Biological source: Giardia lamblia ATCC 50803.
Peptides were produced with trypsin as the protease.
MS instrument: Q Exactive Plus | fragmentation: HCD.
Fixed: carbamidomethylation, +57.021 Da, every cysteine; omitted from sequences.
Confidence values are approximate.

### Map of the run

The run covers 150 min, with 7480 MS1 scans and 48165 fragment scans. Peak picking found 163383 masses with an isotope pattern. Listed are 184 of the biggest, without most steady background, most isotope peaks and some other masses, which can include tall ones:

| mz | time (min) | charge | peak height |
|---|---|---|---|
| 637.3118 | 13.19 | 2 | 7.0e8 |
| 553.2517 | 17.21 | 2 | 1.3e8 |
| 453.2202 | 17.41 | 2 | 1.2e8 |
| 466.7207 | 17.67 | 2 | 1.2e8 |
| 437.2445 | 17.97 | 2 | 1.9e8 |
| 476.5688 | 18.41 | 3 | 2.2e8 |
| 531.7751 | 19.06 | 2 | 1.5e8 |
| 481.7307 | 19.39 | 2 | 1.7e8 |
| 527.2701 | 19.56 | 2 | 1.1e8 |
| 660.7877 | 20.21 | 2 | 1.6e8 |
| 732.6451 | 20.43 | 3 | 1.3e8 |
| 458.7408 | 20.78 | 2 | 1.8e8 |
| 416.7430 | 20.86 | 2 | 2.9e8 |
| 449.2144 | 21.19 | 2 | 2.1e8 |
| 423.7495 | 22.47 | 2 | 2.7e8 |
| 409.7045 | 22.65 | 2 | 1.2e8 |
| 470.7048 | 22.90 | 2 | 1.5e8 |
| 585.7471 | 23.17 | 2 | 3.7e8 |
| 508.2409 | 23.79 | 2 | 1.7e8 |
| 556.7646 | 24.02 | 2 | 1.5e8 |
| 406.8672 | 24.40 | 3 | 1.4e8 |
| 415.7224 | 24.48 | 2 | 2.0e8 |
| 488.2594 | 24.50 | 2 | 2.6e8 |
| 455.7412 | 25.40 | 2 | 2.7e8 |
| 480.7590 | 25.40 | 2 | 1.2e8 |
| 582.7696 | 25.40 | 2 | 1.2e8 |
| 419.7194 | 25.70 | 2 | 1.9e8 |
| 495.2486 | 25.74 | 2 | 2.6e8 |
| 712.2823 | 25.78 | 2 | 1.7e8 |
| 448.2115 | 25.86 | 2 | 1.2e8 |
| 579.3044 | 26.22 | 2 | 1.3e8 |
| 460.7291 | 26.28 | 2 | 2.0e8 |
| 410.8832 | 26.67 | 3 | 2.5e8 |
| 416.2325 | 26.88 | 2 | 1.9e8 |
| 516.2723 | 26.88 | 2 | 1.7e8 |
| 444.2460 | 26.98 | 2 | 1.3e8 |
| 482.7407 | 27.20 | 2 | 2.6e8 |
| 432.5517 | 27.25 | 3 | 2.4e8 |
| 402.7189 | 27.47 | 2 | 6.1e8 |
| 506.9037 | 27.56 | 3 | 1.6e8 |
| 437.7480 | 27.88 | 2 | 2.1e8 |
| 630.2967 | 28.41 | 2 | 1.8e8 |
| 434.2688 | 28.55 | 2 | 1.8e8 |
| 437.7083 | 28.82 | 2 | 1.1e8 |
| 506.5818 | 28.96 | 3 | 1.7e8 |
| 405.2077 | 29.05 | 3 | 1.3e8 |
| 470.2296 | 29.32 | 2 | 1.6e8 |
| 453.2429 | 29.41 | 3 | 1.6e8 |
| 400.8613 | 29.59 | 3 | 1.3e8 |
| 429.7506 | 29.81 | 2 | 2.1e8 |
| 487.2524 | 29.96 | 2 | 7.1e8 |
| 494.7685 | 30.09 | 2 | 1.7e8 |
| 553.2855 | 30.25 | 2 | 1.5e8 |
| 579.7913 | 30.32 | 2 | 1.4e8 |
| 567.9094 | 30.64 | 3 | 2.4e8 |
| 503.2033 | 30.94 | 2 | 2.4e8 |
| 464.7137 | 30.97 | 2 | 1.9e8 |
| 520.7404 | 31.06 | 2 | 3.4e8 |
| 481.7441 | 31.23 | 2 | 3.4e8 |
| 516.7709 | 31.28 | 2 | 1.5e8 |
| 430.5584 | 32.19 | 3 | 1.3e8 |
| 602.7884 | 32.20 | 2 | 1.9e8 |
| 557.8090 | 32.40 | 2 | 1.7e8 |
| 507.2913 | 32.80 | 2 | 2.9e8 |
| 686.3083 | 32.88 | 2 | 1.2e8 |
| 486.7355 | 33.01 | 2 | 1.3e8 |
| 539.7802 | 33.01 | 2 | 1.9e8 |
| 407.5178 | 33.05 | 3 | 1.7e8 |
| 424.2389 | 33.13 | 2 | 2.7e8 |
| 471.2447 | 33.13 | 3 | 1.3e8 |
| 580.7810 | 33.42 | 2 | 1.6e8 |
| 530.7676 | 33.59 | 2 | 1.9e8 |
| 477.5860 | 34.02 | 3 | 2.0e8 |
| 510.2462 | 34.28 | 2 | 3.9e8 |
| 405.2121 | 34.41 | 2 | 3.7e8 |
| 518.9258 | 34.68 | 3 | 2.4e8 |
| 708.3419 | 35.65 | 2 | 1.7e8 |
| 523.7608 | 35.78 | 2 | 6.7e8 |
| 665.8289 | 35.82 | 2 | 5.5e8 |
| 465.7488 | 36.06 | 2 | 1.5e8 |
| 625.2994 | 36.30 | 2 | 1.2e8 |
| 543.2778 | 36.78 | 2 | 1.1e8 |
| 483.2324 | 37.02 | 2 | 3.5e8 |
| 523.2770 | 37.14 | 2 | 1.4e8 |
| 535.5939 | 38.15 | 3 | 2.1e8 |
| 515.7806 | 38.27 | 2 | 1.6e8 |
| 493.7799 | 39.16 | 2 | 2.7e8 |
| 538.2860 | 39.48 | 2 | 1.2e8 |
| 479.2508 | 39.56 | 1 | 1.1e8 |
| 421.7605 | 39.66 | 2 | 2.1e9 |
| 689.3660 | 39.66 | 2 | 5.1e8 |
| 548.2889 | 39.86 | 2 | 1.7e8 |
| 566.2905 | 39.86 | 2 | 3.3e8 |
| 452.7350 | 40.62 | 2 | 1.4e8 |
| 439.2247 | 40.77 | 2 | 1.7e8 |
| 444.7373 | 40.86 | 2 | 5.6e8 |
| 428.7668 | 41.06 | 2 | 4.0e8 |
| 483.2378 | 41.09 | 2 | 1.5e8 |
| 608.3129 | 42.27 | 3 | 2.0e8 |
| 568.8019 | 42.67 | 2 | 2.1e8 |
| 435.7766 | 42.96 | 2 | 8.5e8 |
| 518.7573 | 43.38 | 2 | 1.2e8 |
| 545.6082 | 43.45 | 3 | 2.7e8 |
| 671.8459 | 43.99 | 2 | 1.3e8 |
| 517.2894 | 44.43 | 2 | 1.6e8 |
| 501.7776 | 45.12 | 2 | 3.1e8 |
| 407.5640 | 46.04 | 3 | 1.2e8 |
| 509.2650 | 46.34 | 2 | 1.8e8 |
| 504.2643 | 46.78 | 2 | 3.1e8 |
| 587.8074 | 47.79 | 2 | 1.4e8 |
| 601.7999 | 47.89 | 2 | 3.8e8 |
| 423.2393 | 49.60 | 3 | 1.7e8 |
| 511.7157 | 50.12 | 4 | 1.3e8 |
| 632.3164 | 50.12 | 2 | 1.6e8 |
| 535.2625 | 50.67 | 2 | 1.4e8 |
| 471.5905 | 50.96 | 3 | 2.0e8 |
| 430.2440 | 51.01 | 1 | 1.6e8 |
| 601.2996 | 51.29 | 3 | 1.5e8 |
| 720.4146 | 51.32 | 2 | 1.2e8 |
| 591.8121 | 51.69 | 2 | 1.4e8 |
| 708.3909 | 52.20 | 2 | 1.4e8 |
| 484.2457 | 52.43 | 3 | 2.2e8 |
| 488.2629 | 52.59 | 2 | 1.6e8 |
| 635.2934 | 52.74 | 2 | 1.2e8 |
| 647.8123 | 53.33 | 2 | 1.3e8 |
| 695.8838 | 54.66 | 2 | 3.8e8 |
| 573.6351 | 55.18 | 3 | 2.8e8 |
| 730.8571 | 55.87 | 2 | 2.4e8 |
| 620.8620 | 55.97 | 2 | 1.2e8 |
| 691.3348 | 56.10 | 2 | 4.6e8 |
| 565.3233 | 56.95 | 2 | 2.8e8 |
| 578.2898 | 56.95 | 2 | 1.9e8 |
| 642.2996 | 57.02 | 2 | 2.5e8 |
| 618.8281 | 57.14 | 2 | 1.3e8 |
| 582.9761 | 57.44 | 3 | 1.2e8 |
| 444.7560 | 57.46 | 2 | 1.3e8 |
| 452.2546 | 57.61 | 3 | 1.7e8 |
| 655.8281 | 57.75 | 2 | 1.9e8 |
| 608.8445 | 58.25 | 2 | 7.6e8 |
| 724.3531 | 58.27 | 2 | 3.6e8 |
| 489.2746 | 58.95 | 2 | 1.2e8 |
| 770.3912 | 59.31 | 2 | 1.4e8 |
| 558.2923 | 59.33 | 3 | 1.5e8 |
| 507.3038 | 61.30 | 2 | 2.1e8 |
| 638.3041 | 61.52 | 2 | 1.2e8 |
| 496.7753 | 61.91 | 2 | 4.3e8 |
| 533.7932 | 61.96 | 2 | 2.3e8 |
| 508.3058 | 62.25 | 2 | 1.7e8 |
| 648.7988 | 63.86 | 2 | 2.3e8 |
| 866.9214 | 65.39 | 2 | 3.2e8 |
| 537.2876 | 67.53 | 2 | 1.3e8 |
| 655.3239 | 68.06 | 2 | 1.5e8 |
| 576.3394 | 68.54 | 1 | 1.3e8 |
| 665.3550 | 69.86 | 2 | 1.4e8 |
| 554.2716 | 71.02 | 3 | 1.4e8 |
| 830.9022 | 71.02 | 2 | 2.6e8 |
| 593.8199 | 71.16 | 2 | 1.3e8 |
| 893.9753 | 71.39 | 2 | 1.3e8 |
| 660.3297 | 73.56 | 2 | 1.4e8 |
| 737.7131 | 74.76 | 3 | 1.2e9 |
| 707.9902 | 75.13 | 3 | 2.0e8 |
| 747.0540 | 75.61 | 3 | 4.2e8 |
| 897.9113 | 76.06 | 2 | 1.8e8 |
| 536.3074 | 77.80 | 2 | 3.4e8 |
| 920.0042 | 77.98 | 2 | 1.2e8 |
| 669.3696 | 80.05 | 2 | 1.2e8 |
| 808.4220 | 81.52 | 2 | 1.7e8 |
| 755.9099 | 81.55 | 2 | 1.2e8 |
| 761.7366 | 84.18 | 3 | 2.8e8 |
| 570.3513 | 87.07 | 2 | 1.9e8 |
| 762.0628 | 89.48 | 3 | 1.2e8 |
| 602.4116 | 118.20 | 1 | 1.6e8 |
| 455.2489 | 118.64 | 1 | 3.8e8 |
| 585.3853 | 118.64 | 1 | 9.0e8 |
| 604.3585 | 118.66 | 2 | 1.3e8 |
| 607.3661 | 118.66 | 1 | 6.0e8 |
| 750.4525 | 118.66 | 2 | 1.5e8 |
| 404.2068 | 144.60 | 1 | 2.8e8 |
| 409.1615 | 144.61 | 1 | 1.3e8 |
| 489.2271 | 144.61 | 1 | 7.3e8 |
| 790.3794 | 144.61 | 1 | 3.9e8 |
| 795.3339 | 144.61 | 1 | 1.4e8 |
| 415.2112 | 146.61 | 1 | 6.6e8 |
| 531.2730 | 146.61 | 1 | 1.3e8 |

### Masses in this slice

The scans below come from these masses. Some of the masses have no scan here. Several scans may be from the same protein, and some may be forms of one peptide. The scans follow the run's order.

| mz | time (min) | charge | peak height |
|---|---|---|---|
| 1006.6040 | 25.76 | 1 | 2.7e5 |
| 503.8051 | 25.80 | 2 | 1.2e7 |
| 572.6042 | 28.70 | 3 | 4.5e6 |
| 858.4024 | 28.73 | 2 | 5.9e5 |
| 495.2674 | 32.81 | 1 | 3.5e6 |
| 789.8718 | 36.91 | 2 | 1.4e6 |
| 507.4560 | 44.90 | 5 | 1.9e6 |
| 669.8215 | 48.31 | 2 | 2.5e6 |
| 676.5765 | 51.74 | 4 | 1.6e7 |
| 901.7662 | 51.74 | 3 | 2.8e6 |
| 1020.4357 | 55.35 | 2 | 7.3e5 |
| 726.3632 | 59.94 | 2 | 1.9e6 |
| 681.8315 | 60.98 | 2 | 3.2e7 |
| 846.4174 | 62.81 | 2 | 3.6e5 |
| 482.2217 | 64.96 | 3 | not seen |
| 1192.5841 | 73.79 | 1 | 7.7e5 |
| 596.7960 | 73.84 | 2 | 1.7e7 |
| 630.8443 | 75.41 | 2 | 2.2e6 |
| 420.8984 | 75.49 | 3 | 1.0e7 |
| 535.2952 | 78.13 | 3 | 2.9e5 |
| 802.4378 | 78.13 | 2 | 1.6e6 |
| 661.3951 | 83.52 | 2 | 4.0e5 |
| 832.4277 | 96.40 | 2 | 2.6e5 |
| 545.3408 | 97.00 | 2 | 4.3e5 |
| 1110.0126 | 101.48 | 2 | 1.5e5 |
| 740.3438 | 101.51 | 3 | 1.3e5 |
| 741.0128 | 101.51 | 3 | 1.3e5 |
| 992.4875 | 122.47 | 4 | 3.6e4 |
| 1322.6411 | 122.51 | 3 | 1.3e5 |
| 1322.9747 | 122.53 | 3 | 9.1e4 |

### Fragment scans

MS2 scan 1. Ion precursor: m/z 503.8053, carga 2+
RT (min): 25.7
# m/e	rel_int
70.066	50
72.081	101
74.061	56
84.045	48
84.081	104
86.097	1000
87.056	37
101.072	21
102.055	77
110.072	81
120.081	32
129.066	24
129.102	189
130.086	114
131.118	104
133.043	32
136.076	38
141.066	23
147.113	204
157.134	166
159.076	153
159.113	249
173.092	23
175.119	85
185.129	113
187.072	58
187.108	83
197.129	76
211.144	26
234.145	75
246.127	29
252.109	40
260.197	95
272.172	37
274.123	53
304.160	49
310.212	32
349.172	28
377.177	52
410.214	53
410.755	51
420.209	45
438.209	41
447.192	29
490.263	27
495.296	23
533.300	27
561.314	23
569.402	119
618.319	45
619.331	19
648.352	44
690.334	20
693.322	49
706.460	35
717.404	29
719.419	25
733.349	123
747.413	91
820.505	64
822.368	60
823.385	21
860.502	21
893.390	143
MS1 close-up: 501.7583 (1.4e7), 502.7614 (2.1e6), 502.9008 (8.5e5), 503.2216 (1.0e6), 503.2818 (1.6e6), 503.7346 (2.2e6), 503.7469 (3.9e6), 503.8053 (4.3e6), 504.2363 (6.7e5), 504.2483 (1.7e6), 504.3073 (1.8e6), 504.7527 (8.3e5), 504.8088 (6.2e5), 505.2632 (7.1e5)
Peak annotations: 70.066: imm. P, 72.081: imm. V, 84.081: imm. K-NH3, 86.097: imm. L/I, 87.056: imm. N, 110.072: imm. H, 129.102: y(1)-H2O, 130.086: y(1)-NH3, 147.113: y(1), 159.113: a(2), 187.108: b(2), 211.144: int(PL), 252.109: int(NH), 260.197: y(2), 310.212: int(PLV), 410.214: a(4), 410.755: y(7)²⁺, 438.209: b(4), 495.296: p-NH3²⁺, 569.402: y(5), 648.352: b(6), 706.460: y(6), 719.419: a(7), 747.413: b(7), 820.505: y(7), 860.502: b(8)
Candidates, best first:
#1 SVNHPLVLK - near certain, 99%

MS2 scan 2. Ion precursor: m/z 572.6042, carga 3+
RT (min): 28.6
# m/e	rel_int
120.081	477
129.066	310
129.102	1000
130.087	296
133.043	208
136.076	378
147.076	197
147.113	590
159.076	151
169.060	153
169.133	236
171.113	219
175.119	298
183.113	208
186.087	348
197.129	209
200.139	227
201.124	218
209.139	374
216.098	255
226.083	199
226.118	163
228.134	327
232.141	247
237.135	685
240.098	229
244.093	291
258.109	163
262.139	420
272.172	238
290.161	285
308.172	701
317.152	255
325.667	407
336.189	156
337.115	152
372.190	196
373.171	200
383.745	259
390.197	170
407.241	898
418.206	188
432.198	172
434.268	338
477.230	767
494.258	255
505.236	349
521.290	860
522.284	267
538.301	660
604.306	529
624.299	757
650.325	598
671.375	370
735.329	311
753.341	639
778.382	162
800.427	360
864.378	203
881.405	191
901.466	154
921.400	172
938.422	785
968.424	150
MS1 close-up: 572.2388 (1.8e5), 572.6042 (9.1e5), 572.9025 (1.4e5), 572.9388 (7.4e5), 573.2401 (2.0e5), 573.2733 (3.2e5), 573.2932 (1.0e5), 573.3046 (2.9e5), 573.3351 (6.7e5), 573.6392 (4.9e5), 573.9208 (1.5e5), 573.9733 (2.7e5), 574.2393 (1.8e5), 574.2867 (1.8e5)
Peak annotations: 120.081: imm. F, 129.102: y(1)-H2O, 130.087: y(1)-NH3, 147.113: y(1), 171.113: int(VA), 186.087: int(QG), 209.139: a(2), 216.098: int(SQ), 226.083: int(NE-H2O), 237.135: b(2), 240.098: int(EQ-H2O), 244.093: int(NE), 258.109: int(EQ), 262.139: y(2), 290.161: b(3)-H2O, 308.172: b(3), 317.152: b(6)-NH3²⁺, 325.667: b(6)²⁺, 372.190: y(3)-H2O, 373.171: y(3)-NH3, 390.197: y(3), 407.241: b(4), 418.206: b(8)²⁺, 432.198: y(7)-H2O²⁺, 477.230: y(4), 624.299: y(5), 650.325: b(6), 735.329: y(6)-H2O, 753.341: y(6), 778.382: b(7), 864.378: y(7)-NH3, 881.405: y(7), 921.400: y(8)-NH3, 938.422: y(8)
Candidates, best first:
#1 HVAVNEQGQEFSQDK - near certain, 99%

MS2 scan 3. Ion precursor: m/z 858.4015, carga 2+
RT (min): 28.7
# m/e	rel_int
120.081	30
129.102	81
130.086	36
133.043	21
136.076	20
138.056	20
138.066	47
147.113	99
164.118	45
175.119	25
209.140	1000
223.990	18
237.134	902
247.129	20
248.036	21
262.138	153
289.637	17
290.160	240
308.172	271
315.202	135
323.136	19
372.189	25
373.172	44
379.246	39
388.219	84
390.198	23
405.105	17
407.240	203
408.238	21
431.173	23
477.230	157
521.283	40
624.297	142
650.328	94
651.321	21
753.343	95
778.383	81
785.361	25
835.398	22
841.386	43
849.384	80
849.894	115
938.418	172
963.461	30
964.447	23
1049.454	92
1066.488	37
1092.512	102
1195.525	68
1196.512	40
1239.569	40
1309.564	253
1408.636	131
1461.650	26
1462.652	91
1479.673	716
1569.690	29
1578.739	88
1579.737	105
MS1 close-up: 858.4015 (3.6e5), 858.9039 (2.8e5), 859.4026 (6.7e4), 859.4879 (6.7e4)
Same neutral mass as scan 2, in a different charge state and at about the same time. The peaks in common include that scan's b(7), y(1), y(2), y(3), y(4), y(5), y(6) and y(8).
Peak annotations: 120.081: imm. F, 129.102: y(1)-H2O, 130.086: y(1)-NH3, 147.113: y(1), 209.140: a(2), 237.134: b(2), 262.138: y(2), 290.160: b(3)-H2O, 308.172: b(3), 372.189: y(3)-H2O, 373.172: y(3)-NH3, 379.246: a(4), 390.198: y(3), 407.240: b(4), 477.230: y(4), 521.283: b(5), 624.297: y(5), 650.328: b(6), 753.343: y(6), 778.383: b(7), 835.398: b(8), 849.894: p-NH3²⁺, 938.418: y(8), 963.461: b(9), 1049.454: y(9)-NH3, 1066.488: y(9), 1092.512: b(10), 1195.525: y(10), 1239.569: b(11), 1309.564: y(11), 1408.636: y(12), 1461.650: y(13)-H2O, 1462.652: y(13)-NH3, 1479.673: y(13), 1569.690: b(14), 1578.739: y(14), 1579.737: y(14) 13C
Candidates, best first:
#1 HVAVNEQGQEFSQDK - near certain, 99%

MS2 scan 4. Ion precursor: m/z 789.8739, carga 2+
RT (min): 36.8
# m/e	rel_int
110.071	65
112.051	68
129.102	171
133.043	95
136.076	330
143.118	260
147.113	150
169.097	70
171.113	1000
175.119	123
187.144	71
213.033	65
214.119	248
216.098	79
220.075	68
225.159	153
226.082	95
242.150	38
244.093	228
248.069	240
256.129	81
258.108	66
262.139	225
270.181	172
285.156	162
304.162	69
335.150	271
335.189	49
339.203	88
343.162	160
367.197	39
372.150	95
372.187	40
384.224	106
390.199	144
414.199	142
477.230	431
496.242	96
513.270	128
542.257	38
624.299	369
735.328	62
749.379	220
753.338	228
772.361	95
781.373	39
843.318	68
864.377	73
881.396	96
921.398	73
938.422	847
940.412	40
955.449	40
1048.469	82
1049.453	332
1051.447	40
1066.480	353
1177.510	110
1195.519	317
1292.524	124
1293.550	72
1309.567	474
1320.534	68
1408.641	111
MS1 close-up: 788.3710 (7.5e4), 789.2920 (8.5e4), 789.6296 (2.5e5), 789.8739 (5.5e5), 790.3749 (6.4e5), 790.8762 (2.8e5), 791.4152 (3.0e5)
Compared with scan 3, this peptide measures about 137.06 Da lighter. The peaks in common include that scan's y(4), y(5), y(6), y(8), y(9), y(10), y(11) and y(12). Moved by the same mass: scan 3's b(3) to 171.113 (b(2) here), b(4) to 270.181 (b(3) here), b(5) to 384.224 (b(4) here), b(6) to 513.270 (b(5) here), b(10) to 955.449 (b(9) here).
Peak annotations: 129.102: y(1)-H2O, 143.118: a(2), 147.113: y(1), 171.113: b(2), 214.119: int(VN), 216.098: int(SQ), 226.082: int(NE-H2O), 244.093: int(NE), 258.108: int(EQ), 262.139: y(2), 270.181: b(3), 285.156: int(AVN), 343.162: int(VNE), 367.197: b(4)-NH3, 372.150: int(NEQ), 372.187: y(3)-H2O, 384.224: b(4), 390.199: y(3), 414.199: int(AVNE), 477.230: y(4), 496.242: b(5)-NH3, 513.270: b(5), 624.299: y(5), 735.328: y(6)-H2O, 753.338: y(6), 864.377: y(7)-NH3, 881.396: y(7), 921.398: y(8)-NH3, 938.422: y(8), 955.449: b(9), 1048.469: y(9)-H2O, 1049.453: y(9)-NH3, 1066.480: y(9), 1177.510: y(10)-H2O, 1195.519: y(10), 1309.567: y(11), 1408.641: y(12)
Candidates, best first:
#1 VAVNEQGQEFSQDK - near certain, 99%

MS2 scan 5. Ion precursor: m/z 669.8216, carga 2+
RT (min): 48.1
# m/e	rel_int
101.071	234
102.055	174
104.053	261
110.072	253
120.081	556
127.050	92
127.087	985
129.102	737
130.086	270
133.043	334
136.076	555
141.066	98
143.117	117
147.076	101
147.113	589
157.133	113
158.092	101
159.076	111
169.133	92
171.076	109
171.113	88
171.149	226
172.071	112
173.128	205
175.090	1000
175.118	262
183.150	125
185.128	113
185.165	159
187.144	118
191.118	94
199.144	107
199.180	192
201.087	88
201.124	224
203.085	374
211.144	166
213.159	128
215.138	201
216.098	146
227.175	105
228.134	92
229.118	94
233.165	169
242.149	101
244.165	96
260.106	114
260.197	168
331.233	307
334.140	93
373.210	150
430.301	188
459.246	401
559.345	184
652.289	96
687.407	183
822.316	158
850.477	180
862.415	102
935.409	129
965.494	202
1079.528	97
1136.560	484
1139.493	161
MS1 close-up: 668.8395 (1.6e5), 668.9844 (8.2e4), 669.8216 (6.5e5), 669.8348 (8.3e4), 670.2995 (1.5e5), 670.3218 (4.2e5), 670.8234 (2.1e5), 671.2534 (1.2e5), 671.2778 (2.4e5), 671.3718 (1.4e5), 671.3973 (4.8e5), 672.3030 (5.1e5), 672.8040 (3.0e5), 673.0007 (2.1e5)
Peak annotations: 101.071: imm. Q, 102.055: imm. E, 104.053: imm. M, 129.102: y(1)-H2O, 130.086: y(1)-NH3, 136.076: imm. Y, 147.113: y(1), 175.090: a(2), 203.085: b(2), 260.106: b(3), 260.197: y(2), 331.233: y(3), 430.301: y(4), 559.345: y(5), 687.407: y(6), 850.477: y(7), 965.494: y(8), 1079.528: y(9), 1136.560: y(10)
Candidates, best first:
#1 AMGNDYQEVAIK - near certain, 99%

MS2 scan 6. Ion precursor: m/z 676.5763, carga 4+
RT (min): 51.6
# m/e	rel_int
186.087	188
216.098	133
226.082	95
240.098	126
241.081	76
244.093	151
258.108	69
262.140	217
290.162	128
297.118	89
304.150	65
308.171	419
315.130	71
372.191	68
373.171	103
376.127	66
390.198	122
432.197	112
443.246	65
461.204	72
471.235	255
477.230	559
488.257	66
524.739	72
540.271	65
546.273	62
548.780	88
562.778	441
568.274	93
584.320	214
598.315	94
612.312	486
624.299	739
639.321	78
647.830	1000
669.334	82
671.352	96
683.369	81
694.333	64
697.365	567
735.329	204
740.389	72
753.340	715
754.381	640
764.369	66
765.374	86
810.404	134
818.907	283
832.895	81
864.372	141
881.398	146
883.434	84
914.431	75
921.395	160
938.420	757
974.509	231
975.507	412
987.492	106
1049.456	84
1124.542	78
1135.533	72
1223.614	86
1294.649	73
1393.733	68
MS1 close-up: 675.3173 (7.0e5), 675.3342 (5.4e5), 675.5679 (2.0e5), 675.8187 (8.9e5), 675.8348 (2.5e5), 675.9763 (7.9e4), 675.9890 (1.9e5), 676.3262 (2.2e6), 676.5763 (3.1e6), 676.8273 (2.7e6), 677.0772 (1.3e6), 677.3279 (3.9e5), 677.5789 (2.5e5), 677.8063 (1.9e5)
Peak annotations: 186.087: int(QG), 216.098: int(TN), 226.082: int(NE-H2O), 240.098: int(EQ-H2O), 244.093: int(NE), 258.108: int(EQ), 262.140: y(2), 290.162: b(3)-H2O, 297.118: int(EQG-H2O), 308.171: b(3), 315.130: int(EQG), 372.191: y(3)-H2O, 373.171: y(3)-NH3, 390.198: y(3), 432.197: y(7)-H2O²⁺, 461.204: y(8)-NH3²⁺, 471.235: b(4), 477.230: y(4), 524.739: y(9)-H2O²⁺, 546.273: b(15)³⁺, 562.778: b(10)²⁺, 584.320: b(5), 612.312: b(11)²⁺, 624.299: y(5), 639.321: b(12)-NH3²⁺, 647.830: b(12)²⁺, 671.352: b(6), 697.365: b(13)²⁺, 735.329: y(6)-H2O, 753.340: y(6), 754.381: b(14)²⁺, 818.907: b(15)²⁺, 864.372: y(7)-NH3, 881.398: y(7), 921.395: y(8)-NH3, 938.420: y(8), 987.492: b(9), 1049.456: y(9)-NH3, 1124.542: b(10), 1223.614: b(11), 1294.649: b(12), 1393.733: b(13)
Candidates, best first:
#1 GLHYLSTTNHVAVNEQGQEFSQDK isolated at M+1 - near certain, 99%

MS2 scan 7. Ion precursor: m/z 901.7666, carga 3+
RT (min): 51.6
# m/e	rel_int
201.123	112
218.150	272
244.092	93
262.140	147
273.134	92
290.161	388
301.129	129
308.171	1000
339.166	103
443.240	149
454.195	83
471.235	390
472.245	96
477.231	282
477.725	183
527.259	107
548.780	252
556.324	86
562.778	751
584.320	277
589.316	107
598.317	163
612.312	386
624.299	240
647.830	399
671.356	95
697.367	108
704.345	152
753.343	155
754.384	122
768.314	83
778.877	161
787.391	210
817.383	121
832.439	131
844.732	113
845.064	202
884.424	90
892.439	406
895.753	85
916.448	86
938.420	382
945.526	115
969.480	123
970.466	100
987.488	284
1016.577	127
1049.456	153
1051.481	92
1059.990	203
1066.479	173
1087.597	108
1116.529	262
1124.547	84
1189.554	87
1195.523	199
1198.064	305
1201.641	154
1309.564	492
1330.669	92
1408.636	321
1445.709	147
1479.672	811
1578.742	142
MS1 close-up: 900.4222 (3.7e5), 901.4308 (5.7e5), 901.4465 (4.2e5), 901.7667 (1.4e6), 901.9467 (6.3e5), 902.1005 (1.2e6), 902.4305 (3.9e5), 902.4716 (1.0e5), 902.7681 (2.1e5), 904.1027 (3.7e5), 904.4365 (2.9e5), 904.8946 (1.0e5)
Peak annotations: 201.123: int(LS), 244.092: int(NE), 262.140: y(2), 273.134: int(HY-CO), 290.161: b(3)-H2O, 301.129: int(HY), 308.171: b(3), 443.240: a(4), 471.235: b(4), 477.231: y(4), 556.324: a(5), 562.778: b(10)²⁺, 584.320: b(5), 612.312: b(11)²⁺, 624.299: y(5), 647.830: b(12)²⁺, 671.356: b(6), 697.367: b(13)²⁺, 753.343: y(6), 754.384: b(14)²⁺, 844.732: y(22)³⁺, 845.064: y(22)³⁺ 13C, 895.753: p-NH3³⁺, 938.420: y(8), 969.480: b(9)-H2O, 970.466: b(9)-NH3, 987.488: b(9), 1049.456: y(9)-NH3, 1051.481: y(19)-NH3²⁺, 1059.990: y(19)²⁺, 1066.479: y(9), 1116.529: y(20)²⁺, 1124.547: b(10), 1189.554: y(21)-NH3²⁺, 1195.523: y(10), 1198.064: y(21)²⁺, 1309.564: y(11), 1408.636: y(12), 1479.672: y(13), 1578.742: y(14)
Candidates, best first:
#1 GLHYLSTTNHVAVNEQGQEFSQDK isolated at M+1 - near certain, 99%

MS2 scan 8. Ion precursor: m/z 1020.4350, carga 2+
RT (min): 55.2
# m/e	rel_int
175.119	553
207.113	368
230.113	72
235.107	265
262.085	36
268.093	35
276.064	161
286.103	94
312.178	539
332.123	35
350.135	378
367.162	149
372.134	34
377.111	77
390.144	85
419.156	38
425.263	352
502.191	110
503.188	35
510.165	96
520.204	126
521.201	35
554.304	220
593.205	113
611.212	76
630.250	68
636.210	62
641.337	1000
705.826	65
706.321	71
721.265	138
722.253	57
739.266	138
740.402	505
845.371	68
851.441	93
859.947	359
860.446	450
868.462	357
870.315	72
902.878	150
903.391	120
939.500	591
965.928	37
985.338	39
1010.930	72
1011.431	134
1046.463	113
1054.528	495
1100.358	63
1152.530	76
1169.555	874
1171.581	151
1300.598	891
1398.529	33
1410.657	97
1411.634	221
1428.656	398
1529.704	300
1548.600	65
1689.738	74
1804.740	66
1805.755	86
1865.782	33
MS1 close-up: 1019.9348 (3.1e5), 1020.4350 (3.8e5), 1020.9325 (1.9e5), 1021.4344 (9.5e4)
Peak annotations: 175.119: y(1), 207.113: a(2), 230.113: int(TQ), 235.107: b(2), 262.085: int(CT), 276.064: int(DC), 312.178: y(2), 332.123: b(3)-H2O, 350.135: b(3), 372.134: int(CTQ-H2O), 377.111: int(DCT), 390.144: int(CTQ), 425.263: y(3), 510.165: b(4), 554.304: y(4), 593.205: b(5)-H2O, 611.212: b(5), 641.337: y(5), 705.826: y(12)-H2O²⁺, 706.321: y(12)-NH3²⁺, 721.265: b(6)-H2O, 722.253: b(6)-NH3, 739.266: b(6), 740.402: y(6), 845.371: y(14)²⁺, 851.441: y(7)-NH3, 868.462: y(7), 870.315: b(7), 902.878: y(15)²⁺, 939.500: y(8), 985.338: b(8), 1010.930: p-H2O²⁺, 1011.431: p-NH3²⁺, 1054.528: y(9), 1100.358: b(9), 1152.530: y(10)-NH3, 1169.555: y(10), 1300.598: y(11), 1398.529: b(12), 1410.657: y(12)-H2O, 1411.634: y(12)-NH3, 1428.656: y(12), 1529.704: y(13), 1689.738: y(14), 1804.740: y(15), 1805.755: y(15) 13C
Candidates, best first:
#1 SFDCTQMDDAQVSEIHR isolated at M+1 - near certain, 99%

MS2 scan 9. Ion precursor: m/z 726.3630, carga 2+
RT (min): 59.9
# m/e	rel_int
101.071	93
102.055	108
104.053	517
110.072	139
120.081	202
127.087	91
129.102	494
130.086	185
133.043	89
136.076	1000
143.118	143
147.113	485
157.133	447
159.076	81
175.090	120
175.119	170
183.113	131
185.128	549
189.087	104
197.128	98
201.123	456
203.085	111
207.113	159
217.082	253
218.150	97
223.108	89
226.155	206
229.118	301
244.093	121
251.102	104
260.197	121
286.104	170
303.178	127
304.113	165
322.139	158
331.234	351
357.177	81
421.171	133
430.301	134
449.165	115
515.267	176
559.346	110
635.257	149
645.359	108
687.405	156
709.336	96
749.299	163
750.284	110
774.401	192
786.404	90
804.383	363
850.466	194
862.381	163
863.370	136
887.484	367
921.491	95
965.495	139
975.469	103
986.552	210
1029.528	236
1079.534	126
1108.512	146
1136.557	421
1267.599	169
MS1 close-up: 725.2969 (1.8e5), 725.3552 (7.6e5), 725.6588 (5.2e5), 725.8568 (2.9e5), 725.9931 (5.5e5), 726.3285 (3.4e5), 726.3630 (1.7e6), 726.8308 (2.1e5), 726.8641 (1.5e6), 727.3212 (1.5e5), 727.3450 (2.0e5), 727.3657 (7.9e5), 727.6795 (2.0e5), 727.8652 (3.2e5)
Relative to scan 5, the neutral mass is about 113.08 Da heavier. Shared peaks include that scan's y(3), y(4), y(5), y(6), y(7), y(8), y(9) and y(10).
Peak annotations: 101.071: imm. Q, 102.055: imm. E, 104.053: imm. M, 129.102: y(1)-H2O, 130.086: y(1)-NH3, 136.076: imm. Y, 147.113: y(1), 157.133: a(2), 185.128: b(2), 260.197: y(2), 331.234: y(3), 357.177: int(QEV), 421.171: int(YQE), 430.301: y(4), 559.346: y(5), 687.405: y(6), 850.466: y(7), 965.495: y(8), 1079.534: y(9), 1136.557: y(10), 1267.599: y(11)
Candidates, best first:
#1 LAMGNDYQEVAIK - near certain, 99%

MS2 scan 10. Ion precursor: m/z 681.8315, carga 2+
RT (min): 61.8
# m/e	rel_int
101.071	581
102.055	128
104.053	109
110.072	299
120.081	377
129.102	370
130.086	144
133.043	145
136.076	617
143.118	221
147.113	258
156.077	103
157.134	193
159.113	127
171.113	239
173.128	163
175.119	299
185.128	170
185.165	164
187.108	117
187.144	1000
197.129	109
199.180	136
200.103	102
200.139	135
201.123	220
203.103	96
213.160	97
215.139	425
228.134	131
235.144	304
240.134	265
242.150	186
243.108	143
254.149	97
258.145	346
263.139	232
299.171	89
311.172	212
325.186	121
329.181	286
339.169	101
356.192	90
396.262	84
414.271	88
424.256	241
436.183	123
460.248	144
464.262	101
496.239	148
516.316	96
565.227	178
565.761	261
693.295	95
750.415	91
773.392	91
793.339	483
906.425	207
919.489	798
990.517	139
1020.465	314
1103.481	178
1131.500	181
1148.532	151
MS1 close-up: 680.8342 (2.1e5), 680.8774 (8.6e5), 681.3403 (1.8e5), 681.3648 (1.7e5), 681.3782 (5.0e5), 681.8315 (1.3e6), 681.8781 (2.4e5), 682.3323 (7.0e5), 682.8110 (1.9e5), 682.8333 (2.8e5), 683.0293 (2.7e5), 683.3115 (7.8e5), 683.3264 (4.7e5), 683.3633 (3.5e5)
Peak annotations: 101.071: imm. Q, 102.055: imm. E, 129.102: y(1)-H2O, 130.086: y(1)-NH3, 133.043: imm. C(cam), 147.113: y(1), 187.144: a(2), 197.129: b(2)-H2O, 215.139: b(2), 258.145: y(2)-H2O, 325.186: b(3)-H2O, 356.192: int(LQN), 436.183: y(3), 565.227: y(4), 565.761: y(9)-H2O²⁺, 793.339: y(6), 906.425: y(7), 1020.465: y(8), 1131.500: y(9)-NH3, 1148.532: y(9)
Candidates, best first:
#1 TLQNLIDECEK - near certain, 99%

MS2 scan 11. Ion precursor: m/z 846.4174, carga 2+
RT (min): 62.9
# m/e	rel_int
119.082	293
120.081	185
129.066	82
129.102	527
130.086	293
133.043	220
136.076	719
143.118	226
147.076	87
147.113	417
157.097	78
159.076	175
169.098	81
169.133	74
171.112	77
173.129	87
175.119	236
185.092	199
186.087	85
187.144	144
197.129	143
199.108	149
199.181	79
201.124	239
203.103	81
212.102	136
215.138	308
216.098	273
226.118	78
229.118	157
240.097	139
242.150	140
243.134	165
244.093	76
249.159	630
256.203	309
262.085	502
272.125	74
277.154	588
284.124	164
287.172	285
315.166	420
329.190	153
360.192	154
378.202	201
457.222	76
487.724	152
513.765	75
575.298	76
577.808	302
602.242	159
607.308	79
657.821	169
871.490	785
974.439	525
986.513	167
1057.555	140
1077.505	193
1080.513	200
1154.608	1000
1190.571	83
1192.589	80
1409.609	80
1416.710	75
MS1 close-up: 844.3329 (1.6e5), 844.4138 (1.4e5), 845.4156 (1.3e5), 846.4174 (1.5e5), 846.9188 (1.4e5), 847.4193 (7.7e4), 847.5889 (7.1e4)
Peak annotations: 129.102: y(1)-H2O, 130.086: y(1)-NH3, 133.043: imm. C(cam), 136.076: imm. Y, 147.113: y(1), 249.159: a(2), 277.154: b(2), 284.124: int(PAD), 360.192: b(3)-H2O, 378.202: b(3), 577.808: y(11)²⁺, 657.821: y(12)²⁺, 871.490: y(8), 986.513: y(9), 1057.555: y(10), 1154.608: y(11)
Candidates, best first:
#1 YITCPADPNDTLAIK - near certain, 99%

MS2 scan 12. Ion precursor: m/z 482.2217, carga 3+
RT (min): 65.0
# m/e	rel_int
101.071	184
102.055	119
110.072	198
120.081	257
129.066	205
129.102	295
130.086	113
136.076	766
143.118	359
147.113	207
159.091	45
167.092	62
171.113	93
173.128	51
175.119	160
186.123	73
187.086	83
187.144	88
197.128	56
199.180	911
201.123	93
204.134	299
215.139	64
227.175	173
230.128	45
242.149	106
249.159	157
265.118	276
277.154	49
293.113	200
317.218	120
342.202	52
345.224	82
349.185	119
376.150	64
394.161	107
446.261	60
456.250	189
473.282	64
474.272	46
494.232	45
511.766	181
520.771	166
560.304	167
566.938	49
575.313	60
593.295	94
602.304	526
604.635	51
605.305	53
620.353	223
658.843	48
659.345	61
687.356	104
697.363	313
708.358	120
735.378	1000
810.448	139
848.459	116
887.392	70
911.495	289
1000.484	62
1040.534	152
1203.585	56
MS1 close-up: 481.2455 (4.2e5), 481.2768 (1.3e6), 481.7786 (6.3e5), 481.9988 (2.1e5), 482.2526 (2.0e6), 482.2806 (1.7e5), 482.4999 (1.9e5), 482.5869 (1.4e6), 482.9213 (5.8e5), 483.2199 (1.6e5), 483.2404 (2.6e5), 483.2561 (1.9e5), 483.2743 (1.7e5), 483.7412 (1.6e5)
Peak annotations: -
Candidates, best first: no reliable match
A peptide near this m/z would explain some peaks: AGIYETLHNELGK (3+), giving 129.066: b(2), 147.113: y(1), 204.134: y(2), 242.149: b(3), 317.218: y(3), 446.261: y(4), 560.304: y(5), 697.363: y(6), 810.448: y(7), 911.495: y(8), 1040.534: y(9)

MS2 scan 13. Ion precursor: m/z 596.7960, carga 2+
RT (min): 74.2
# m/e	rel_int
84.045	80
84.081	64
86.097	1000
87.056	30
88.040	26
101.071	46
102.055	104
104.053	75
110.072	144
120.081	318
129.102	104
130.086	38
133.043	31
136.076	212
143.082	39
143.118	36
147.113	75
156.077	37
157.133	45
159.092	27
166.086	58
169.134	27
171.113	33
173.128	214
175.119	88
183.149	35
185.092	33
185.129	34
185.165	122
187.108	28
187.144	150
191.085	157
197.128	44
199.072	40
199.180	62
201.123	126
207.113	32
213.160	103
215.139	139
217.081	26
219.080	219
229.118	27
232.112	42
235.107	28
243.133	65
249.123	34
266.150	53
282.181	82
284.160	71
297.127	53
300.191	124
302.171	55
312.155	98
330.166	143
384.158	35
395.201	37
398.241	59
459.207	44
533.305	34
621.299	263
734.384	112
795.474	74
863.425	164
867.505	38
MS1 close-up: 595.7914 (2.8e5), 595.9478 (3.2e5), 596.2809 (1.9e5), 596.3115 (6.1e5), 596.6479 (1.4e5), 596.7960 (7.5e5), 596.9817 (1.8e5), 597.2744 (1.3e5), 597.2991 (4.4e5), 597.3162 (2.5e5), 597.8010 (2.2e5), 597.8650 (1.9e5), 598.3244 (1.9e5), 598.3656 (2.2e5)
Peak annotations: 84.045: imm. E-H2O, 86.097: imm. L/I, 102.055: a(1), 136.076: imm. Y, 175.119: y(1), 199.072: b(2)-H2O, 217.081: b(2), 302.171: a(3), 312.155: b(3)-H2O, 330.166: b(3), 395.201: y(3), 459.207: b(4), 621.299: y(5), 734.384: y(6), 863.425: y(7)
Candidates, best first:
#1 (ac)-SSIELPEGYR - near certain, 99%

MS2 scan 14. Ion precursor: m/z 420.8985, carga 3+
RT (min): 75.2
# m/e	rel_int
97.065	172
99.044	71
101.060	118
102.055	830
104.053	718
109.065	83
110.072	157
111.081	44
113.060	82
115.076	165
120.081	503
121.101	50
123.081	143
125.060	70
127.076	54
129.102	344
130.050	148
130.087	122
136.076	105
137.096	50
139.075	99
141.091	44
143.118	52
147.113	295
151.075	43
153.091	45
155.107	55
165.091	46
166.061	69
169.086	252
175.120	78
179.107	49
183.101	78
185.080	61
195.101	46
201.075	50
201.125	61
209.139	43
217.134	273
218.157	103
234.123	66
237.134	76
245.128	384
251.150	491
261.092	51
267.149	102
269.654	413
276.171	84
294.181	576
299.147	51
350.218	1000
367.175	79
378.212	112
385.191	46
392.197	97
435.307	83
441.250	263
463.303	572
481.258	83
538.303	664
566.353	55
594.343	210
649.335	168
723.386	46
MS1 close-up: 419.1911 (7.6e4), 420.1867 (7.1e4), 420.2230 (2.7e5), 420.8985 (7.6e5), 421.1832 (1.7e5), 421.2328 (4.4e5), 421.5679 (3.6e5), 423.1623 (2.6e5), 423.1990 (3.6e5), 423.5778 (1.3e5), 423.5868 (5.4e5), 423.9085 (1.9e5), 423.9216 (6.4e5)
Peak annotations: 102.055: imm. E, 104.053: imm. M, 110.072: imm. H, 120.081: imm. F, 129.102: y(1)-H2O, 130.087: y(1)-NH3, 147.113: y(1), 209.139: int(HV-CO), 217.134: int(PF-CO), 237.134: int(HV), 245.128: int(PF), 251.150: b(2), 261.092: int(ME), 269.654: y(4)²⁺, 276.171: y(2)-H2O, 294.181: y(2), 350.218: b(3), 392.197: int(PFF), 435.307: a(4), 441.250: y(3), 463.303: b(4), 481.258: int(HVIM), 538.303: y(4), 594.343: b(5), 649.335: y(5)-H2O, 723.386: b(6)
Candidates, best first:
#1 LHVIMEPFFK - near certain, 99%

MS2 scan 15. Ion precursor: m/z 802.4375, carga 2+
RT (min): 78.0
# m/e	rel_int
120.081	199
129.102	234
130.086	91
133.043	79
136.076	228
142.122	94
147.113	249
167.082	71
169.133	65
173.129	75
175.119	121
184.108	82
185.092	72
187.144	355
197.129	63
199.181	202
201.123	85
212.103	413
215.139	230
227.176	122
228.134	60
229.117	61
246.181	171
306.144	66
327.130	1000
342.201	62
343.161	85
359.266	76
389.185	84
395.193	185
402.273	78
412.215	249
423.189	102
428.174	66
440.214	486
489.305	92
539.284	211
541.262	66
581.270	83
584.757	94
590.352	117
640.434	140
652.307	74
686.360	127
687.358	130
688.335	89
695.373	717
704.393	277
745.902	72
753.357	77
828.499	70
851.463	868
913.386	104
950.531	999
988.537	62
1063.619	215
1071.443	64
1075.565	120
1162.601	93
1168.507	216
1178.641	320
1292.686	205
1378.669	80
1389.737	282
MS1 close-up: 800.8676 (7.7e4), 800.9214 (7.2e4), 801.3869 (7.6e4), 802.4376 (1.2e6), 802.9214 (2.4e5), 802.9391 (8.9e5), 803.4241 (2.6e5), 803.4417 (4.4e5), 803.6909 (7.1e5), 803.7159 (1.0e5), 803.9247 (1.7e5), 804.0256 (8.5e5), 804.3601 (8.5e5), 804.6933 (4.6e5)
Peak annotations: 120.081: imm. F, 129.102: y(1)-H2O, 130.086: y(1)-NH3, 147.113: y(1), 184.108: int(PN-CO), 187.144: a(2), 197.129: b(2)-H2O, 201.123: int(DI-CO), 212.103: int(PN), 215.139: b(2), 229.117: int(DI), 246.181: y(2), 327.130: int(PND), 343.161: int(NDI), 402.273: y(4), 440.214: int(PNDI), 489.305: y(5), 539.284: int(PNDIV), 541.262: b(5), 590.352: y(6), 695.373: y(13)²⁺, 704.393: y(7), 745.902: y(14)²⁺, 851.463: y(8), 950.531: y(9), 1063.619: y(10), 1178.641: y(11), 1292.686: y(12), 1389.737: y(13)
Candidates, best first:
#1 ITPNDIVFNTSGVVK - near certain, 99%

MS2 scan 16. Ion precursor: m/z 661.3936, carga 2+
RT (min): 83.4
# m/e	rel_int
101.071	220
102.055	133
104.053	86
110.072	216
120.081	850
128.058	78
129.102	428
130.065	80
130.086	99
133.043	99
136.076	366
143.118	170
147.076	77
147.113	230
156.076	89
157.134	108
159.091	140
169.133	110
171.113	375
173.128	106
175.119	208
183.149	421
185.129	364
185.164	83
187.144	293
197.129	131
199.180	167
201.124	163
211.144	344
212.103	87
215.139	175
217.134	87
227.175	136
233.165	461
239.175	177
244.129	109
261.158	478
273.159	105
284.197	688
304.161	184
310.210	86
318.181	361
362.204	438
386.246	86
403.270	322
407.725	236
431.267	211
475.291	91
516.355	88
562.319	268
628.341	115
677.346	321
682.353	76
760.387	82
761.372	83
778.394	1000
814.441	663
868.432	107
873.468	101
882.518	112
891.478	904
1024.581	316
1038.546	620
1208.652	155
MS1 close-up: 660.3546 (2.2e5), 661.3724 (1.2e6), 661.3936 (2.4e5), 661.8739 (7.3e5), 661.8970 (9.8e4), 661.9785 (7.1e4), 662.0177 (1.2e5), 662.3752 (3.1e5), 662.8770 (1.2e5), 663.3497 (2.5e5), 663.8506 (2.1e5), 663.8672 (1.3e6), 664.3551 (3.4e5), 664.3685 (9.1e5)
Peak annotations: 157.134: a(2), 175.119: y(1), 185.129: b(2), 407.725: y(8)²⁺, 814.441: y(8), 1024.581: y(10)
Candidates, best first:
#1 LALPIPSGDALVR - toss-up, 60%

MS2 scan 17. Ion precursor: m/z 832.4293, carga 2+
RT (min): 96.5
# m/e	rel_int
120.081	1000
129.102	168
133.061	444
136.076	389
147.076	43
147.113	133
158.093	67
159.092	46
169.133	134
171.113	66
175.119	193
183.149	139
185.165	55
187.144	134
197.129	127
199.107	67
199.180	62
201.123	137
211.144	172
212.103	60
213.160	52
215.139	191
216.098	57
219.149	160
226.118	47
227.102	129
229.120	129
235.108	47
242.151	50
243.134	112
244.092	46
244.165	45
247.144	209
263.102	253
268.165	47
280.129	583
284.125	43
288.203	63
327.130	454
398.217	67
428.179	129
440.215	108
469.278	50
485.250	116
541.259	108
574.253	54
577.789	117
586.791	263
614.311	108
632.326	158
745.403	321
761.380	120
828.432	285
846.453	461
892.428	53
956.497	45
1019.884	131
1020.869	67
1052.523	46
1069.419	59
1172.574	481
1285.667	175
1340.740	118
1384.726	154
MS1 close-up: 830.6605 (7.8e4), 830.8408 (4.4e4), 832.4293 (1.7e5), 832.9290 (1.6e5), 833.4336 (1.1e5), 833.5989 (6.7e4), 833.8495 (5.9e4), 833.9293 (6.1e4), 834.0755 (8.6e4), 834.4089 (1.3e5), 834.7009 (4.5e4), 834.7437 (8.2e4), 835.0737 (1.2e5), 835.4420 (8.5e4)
Peak annotations: 120.081: imm. F, 133.061: y(1), 171.113: int(TP-CO), 185.165: int(IV-CO), 187.144: int(IT-CO), 197.129: int(IT-H2O), 199.107: int(TP), 201.123: int(DI-CO), 212.103: int(PN), 213.160: int(IV), 215.139: int(IT), 219.149: int(VF-CO), 229.120: int(DI), 235.108: int(SF), 247.144: int(VF), 263.102: y(2)-NH3, 280.129: y(2), 327.130: int(PND), 398.217: b(3), 428.179: int(TPND), 440.215: int(PNDI), 485.250: b(4), 577.789: b(10)-H2O²⁺, 586.791: b(10)²⁺, 614.311: b(5)-H2O, 745.403: b(6), 846.453: b(7), 1172.574: b(10), 1285.667: b(11), 1384.726: b(12)
Candidates, best first:
#1 IFHSFITPNDIVFN - near certain, 99%

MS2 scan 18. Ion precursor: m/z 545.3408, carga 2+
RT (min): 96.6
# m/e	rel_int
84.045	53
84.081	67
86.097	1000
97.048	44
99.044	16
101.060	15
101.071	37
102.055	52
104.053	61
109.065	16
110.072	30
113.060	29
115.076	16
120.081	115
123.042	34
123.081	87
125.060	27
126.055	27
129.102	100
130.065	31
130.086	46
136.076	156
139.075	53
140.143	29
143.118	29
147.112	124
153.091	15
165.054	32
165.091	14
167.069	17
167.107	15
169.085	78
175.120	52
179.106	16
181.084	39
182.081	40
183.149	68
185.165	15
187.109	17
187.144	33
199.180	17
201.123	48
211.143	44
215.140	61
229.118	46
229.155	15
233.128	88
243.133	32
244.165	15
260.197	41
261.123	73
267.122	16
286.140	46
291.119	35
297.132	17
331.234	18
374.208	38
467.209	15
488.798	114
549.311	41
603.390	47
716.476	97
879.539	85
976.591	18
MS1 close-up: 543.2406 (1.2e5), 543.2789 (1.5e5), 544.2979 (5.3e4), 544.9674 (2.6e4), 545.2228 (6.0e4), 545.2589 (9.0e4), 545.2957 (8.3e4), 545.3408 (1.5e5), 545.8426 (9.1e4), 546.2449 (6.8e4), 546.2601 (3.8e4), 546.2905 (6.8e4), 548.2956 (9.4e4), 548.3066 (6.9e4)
Peak annotations: 84.081: imm. K-NH3, 86.097: imm. L/I, 104.053: imm. M, 129.102: y(1)-H2O, 130.086: y(1)-NH3, 136.076: imm. Y, 147.112: y(1), 183.149: a(2), 211.143: b(2), 233.128: int(PY-CO), 260.197: y(2), 261.123: int(PY), 374.208: b(3), 488.798: y(8)²⁺, 603.390: y(5), 716.476: y(6), 879.539: y(7), 976.591: y(8)
Candidates, best first:
#1 LPYLVMLIK - near certain, 99%

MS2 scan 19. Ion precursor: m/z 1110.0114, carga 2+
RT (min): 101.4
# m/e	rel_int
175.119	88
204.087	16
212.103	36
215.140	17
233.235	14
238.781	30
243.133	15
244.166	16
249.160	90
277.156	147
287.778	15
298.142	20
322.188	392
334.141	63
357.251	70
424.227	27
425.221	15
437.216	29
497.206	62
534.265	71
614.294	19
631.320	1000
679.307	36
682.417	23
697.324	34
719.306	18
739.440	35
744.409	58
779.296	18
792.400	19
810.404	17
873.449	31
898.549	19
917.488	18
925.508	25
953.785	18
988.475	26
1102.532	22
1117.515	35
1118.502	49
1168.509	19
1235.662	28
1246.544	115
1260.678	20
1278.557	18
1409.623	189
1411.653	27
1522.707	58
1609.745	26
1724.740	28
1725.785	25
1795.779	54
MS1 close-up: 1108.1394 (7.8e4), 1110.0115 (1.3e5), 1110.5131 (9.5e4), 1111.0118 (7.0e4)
Peak annotations: 175.119: y(1), 215.140: int(EI-CO), 243.133: int(EI), 249.160: a(2), 277.156: b(2), 322.188: y(2), 334.141: int(FAD), 424.227: b(3), 437.216: y(3), 497.206: int(YFAD), 534.265: y(4), 614.294: y(5)-NH3, 631.320: y(5), 679.307: b(6)-H2O, 697.324: b(6), 744.409: y(6), 792.400: b(7)-H2O, 810.404: b(7), 873.449: y(7), 988.475: y(8), 1117.515: y(9), 1246.544: y(10), 1409.623: y(11), 1522.707: y(12), 1609.745: y(13), 1724.740: y(14), 1795.779: y(15)
Candidates, best first:
#1 IYFADSLYEEDEIPPDFR - near certain, 99%

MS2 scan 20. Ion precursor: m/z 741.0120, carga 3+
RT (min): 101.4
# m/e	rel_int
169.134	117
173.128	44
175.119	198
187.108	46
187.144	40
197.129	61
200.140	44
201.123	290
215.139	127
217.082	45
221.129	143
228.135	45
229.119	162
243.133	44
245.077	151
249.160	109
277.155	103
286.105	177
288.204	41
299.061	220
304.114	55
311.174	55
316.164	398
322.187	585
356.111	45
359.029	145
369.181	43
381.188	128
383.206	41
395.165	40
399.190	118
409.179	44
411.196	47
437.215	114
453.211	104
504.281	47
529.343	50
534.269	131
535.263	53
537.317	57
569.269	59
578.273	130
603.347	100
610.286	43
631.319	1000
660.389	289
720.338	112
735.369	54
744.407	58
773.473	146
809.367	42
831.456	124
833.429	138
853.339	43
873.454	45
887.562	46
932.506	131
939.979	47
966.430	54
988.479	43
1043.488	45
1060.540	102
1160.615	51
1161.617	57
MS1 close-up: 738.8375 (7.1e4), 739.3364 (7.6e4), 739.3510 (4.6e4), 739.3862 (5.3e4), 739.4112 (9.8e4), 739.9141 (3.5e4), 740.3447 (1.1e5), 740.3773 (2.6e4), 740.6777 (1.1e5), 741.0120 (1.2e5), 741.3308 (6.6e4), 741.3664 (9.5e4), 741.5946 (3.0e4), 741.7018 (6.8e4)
Peak annotations: 175.119: y(1), 249.160: a(2), 277.155: b(2), 316.164: y(5)²⁺, 322.187: y(2), 437.215: y(3), 534.269: y(4), 610.286: b(5), 631.319: y(5), 744.407: y(6), 873.454: y(7), 988.479: y(8)
Candidates, best first:
#1 IYFADSLYEEDEIPPDFR isolated at M+2 - near certain, 99%

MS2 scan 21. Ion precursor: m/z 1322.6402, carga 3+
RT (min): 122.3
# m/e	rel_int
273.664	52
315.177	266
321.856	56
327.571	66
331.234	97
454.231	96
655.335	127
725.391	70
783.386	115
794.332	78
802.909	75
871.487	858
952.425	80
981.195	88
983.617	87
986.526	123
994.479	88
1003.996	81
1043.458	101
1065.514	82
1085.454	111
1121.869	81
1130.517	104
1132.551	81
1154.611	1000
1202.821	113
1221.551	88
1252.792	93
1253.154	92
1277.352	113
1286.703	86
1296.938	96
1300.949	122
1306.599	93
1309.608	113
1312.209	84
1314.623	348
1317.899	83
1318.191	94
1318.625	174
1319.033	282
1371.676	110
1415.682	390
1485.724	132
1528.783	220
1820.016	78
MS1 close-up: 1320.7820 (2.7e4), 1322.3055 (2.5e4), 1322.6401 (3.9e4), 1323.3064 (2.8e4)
Peak annotations: 331.234: y(3), 454.231: int(PDIQ), 655.335: b(6), 783.386: b(7), 871.487: y(8), 986.526: y(9), 1154.611: y(11), 1314.623: y(12), 1415.682: y(13), 1528.783: y(14)
Candidates, best first:
#1 ITDPDIQSCVLEIMGTNVATNYITCPADPNDTLAIK isolated at M+2 - very likely, 85%

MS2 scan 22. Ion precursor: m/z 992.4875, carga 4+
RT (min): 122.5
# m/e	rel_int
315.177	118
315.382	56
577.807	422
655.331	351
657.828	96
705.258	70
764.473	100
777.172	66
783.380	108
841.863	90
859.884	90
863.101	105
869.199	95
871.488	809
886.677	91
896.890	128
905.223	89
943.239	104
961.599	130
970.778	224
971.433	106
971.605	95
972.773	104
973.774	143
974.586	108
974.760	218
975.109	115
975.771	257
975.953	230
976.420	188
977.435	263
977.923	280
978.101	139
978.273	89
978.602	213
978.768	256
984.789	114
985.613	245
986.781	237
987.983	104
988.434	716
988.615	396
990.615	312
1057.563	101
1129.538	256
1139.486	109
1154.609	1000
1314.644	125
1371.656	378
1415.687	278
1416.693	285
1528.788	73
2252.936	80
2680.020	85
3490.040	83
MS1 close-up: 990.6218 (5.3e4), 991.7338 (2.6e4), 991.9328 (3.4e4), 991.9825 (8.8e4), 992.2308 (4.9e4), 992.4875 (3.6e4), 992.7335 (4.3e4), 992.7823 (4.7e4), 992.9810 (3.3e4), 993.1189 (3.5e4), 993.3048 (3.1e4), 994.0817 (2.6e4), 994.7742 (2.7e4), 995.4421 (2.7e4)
Peak annotations: 577.807: y(11)²⁺, 655.331: b(6), 657.828: y(12)²⁺, 783.380: b(7), 871.488: y(8), 1057.563: y(10), 1129.538: b(10), 1154.609: y(11), 1314.644: y(12), 1371.656: b(12), 1415.687: y(13), 1416.693: y(13) 13C, 1528.788: y(14)
Candidates, best first:
#1 ITDPDIQSCVLEIMGTNVATNYITCPADPNDTLAIK isolated at M+3 - very likely, 85%

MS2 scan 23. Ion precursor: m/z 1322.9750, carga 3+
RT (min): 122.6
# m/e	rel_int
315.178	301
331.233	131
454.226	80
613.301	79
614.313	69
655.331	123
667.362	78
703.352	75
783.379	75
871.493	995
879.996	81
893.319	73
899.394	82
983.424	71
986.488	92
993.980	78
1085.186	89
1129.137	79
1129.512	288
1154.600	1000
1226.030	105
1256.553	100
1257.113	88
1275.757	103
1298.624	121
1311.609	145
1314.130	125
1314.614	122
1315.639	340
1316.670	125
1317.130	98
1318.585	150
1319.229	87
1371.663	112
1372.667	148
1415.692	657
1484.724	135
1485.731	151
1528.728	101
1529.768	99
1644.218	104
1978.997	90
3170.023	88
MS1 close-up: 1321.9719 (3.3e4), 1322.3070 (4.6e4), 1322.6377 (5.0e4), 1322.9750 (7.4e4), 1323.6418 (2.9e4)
Peak annotations: 331.233: y(3), 454.226: int(PDIQ), 655.331: b(6), 783.379: b(7), 871.493: y(8), 1129.512: b(10), 1154.600: y(11), 1314.614: y(12), 1371.663: b(12), 1372.667: b(12) 13C, 1415.692: y(13), 1484.724: b(13), 1485.731: b(13) 13C
Candidates, best first:
#1 ITDPDIQSCVLEIMGTNVATNYITCPADPNDTLAIK isolated at M+3 - very likely, 90%

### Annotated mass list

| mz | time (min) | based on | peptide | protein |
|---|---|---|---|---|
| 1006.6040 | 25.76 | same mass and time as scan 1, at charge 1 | SVNHPLVLK | Kinase, NEK (A8BH24) |
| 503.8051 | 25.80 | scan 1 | SVNHPLVLK | Kinase, NEK (A8BH24) |
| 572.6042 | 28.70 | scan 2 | HVAVNEQGQEFSQDK | Kinase, NEK (A8BH24) |
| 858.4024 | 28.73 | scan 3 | HVAVNEQGQEFSQDK | Kinase, NEK (A8BH24) |
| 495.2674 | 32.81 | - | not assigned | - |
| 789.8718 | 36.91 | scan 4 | VAVNEQGQEFSQDK | Kinase, NEK (A8BH24) |
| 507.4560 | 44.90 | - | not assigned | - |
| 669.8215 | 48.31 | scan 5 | AMGNDYQEVAIK | Kinase, NEK (A8BH24) |
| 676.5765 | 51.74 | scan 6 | GLHYLSTTNHVAVNEQGQEFSQDK isolated at M+1 | Kinase, NEK (A8BH24) |
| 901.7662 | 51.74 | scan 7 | GLHYLSTTNHVAVNEQGQEFSQDK isolated at M+1 | Kinase, NEK (A8BH24) |
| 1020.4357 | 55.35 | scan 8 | SFDCTQMDDAQVSEIHR isolated at M+1 | Kinase, NEK (A8BH24) |
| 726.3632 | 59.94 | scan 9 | LAMGNDYQEVAIK | Kinase, NEK (A8BH24) |
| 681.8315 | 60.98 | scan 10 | TLQNLIDECEK | Kinase, NEK (A8BH24) |
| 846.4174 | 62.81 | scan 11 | YITCPADPNDTLAIK | CFA20 domain-containing protein (A8B8U9) |
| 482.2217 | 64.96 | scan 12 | not assigned | - |
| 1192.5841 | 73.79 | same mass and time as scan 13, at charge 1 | (ac)-SSIELPEGYR | Kinase, NEK (A8BH24) |
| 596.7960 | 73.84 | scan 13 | (ac)-SSIELPEGYR | Kinase, NEK (A8BH24) |
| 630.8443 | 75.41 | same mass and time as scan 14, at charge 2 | LHVIMEPFFK | Kinase, NEK (A8BH24) |
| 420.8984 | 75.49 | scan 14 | LHVIMEPFFK | Kinase, NEK (A8BH24) |
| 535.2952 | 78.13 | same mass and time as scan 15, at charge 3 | ITPNDIVFNTSGVVK | Kinase, NEK (A8BH24) |
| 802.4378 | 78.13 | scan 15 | ITPNDIVFNTSGVVK | Kinase, NEK (A8BH24) |
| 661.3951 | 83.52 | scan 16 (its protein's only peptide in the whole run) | LALPIPSGDALVR (uncertain) | Uncharacterized protein (A8B3N2), if the peptide is right (rests on one peptide) |
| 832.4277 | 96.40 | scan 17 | IFHSFITPNDIVFN | Kinase, NEK (A8BH24) |
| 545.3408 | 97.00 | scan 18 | LPYLVMLIK | CFA20 domain-containing protein (A8B8U9) |
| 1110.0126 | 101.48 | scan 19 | IYFADSLYEEDEIPPDFR | CFA20 domain-containing protein (A8B8U9) |
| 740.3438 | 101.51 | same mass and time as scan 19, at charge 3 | IYFADSLYEEDEIPPDFR | CFA20 domain-containing protein (A8B8U9) |
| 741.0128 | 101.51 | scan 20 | IYFADSLYEEDEIPPDFR isolated at M+2 | CFA20 domain-containing protein (A8B8U9) |
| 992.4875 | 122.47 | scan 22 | ITDPDIQSCVLEIMGTNVATNYITCPADPNDTLAIK isolated at M+3 | CFA20 domain-containing protein (A8B8U9) |
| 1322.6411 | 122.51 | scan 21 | ITDPDIQSCVLEIMGTNVATNYITCPADPNDTLAIK isolated at M+2 | CFA20 domain-containing protein (A8B8U9) |
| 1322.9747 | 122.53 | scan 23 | ITDPDIQSCVLEIMGTNVATNYITCPADPNDTLAIK isolated at M+3 | CFA20 domain-containing protein (A8B8U9) |

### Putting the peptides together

- Scans 1, 2, 3, 4, 5, 6, 7, 8, 9, 10, 13, 14, 15 and 17: 12 peptides of Kinase, NEK (GL50803_0015411, A8BH24). These scans cover residues 2-11, 26-55, 62-70, 83-103 and 123-166 of its 706 residues.
- Scans 11, 18, 19, 20, 21, 22 and 23: 4 peptides of CFA20 domain-containing protein (GL50803_00104866, A8B8U9). These scans cover residues 37-81 and 165-182 of its 194 residues.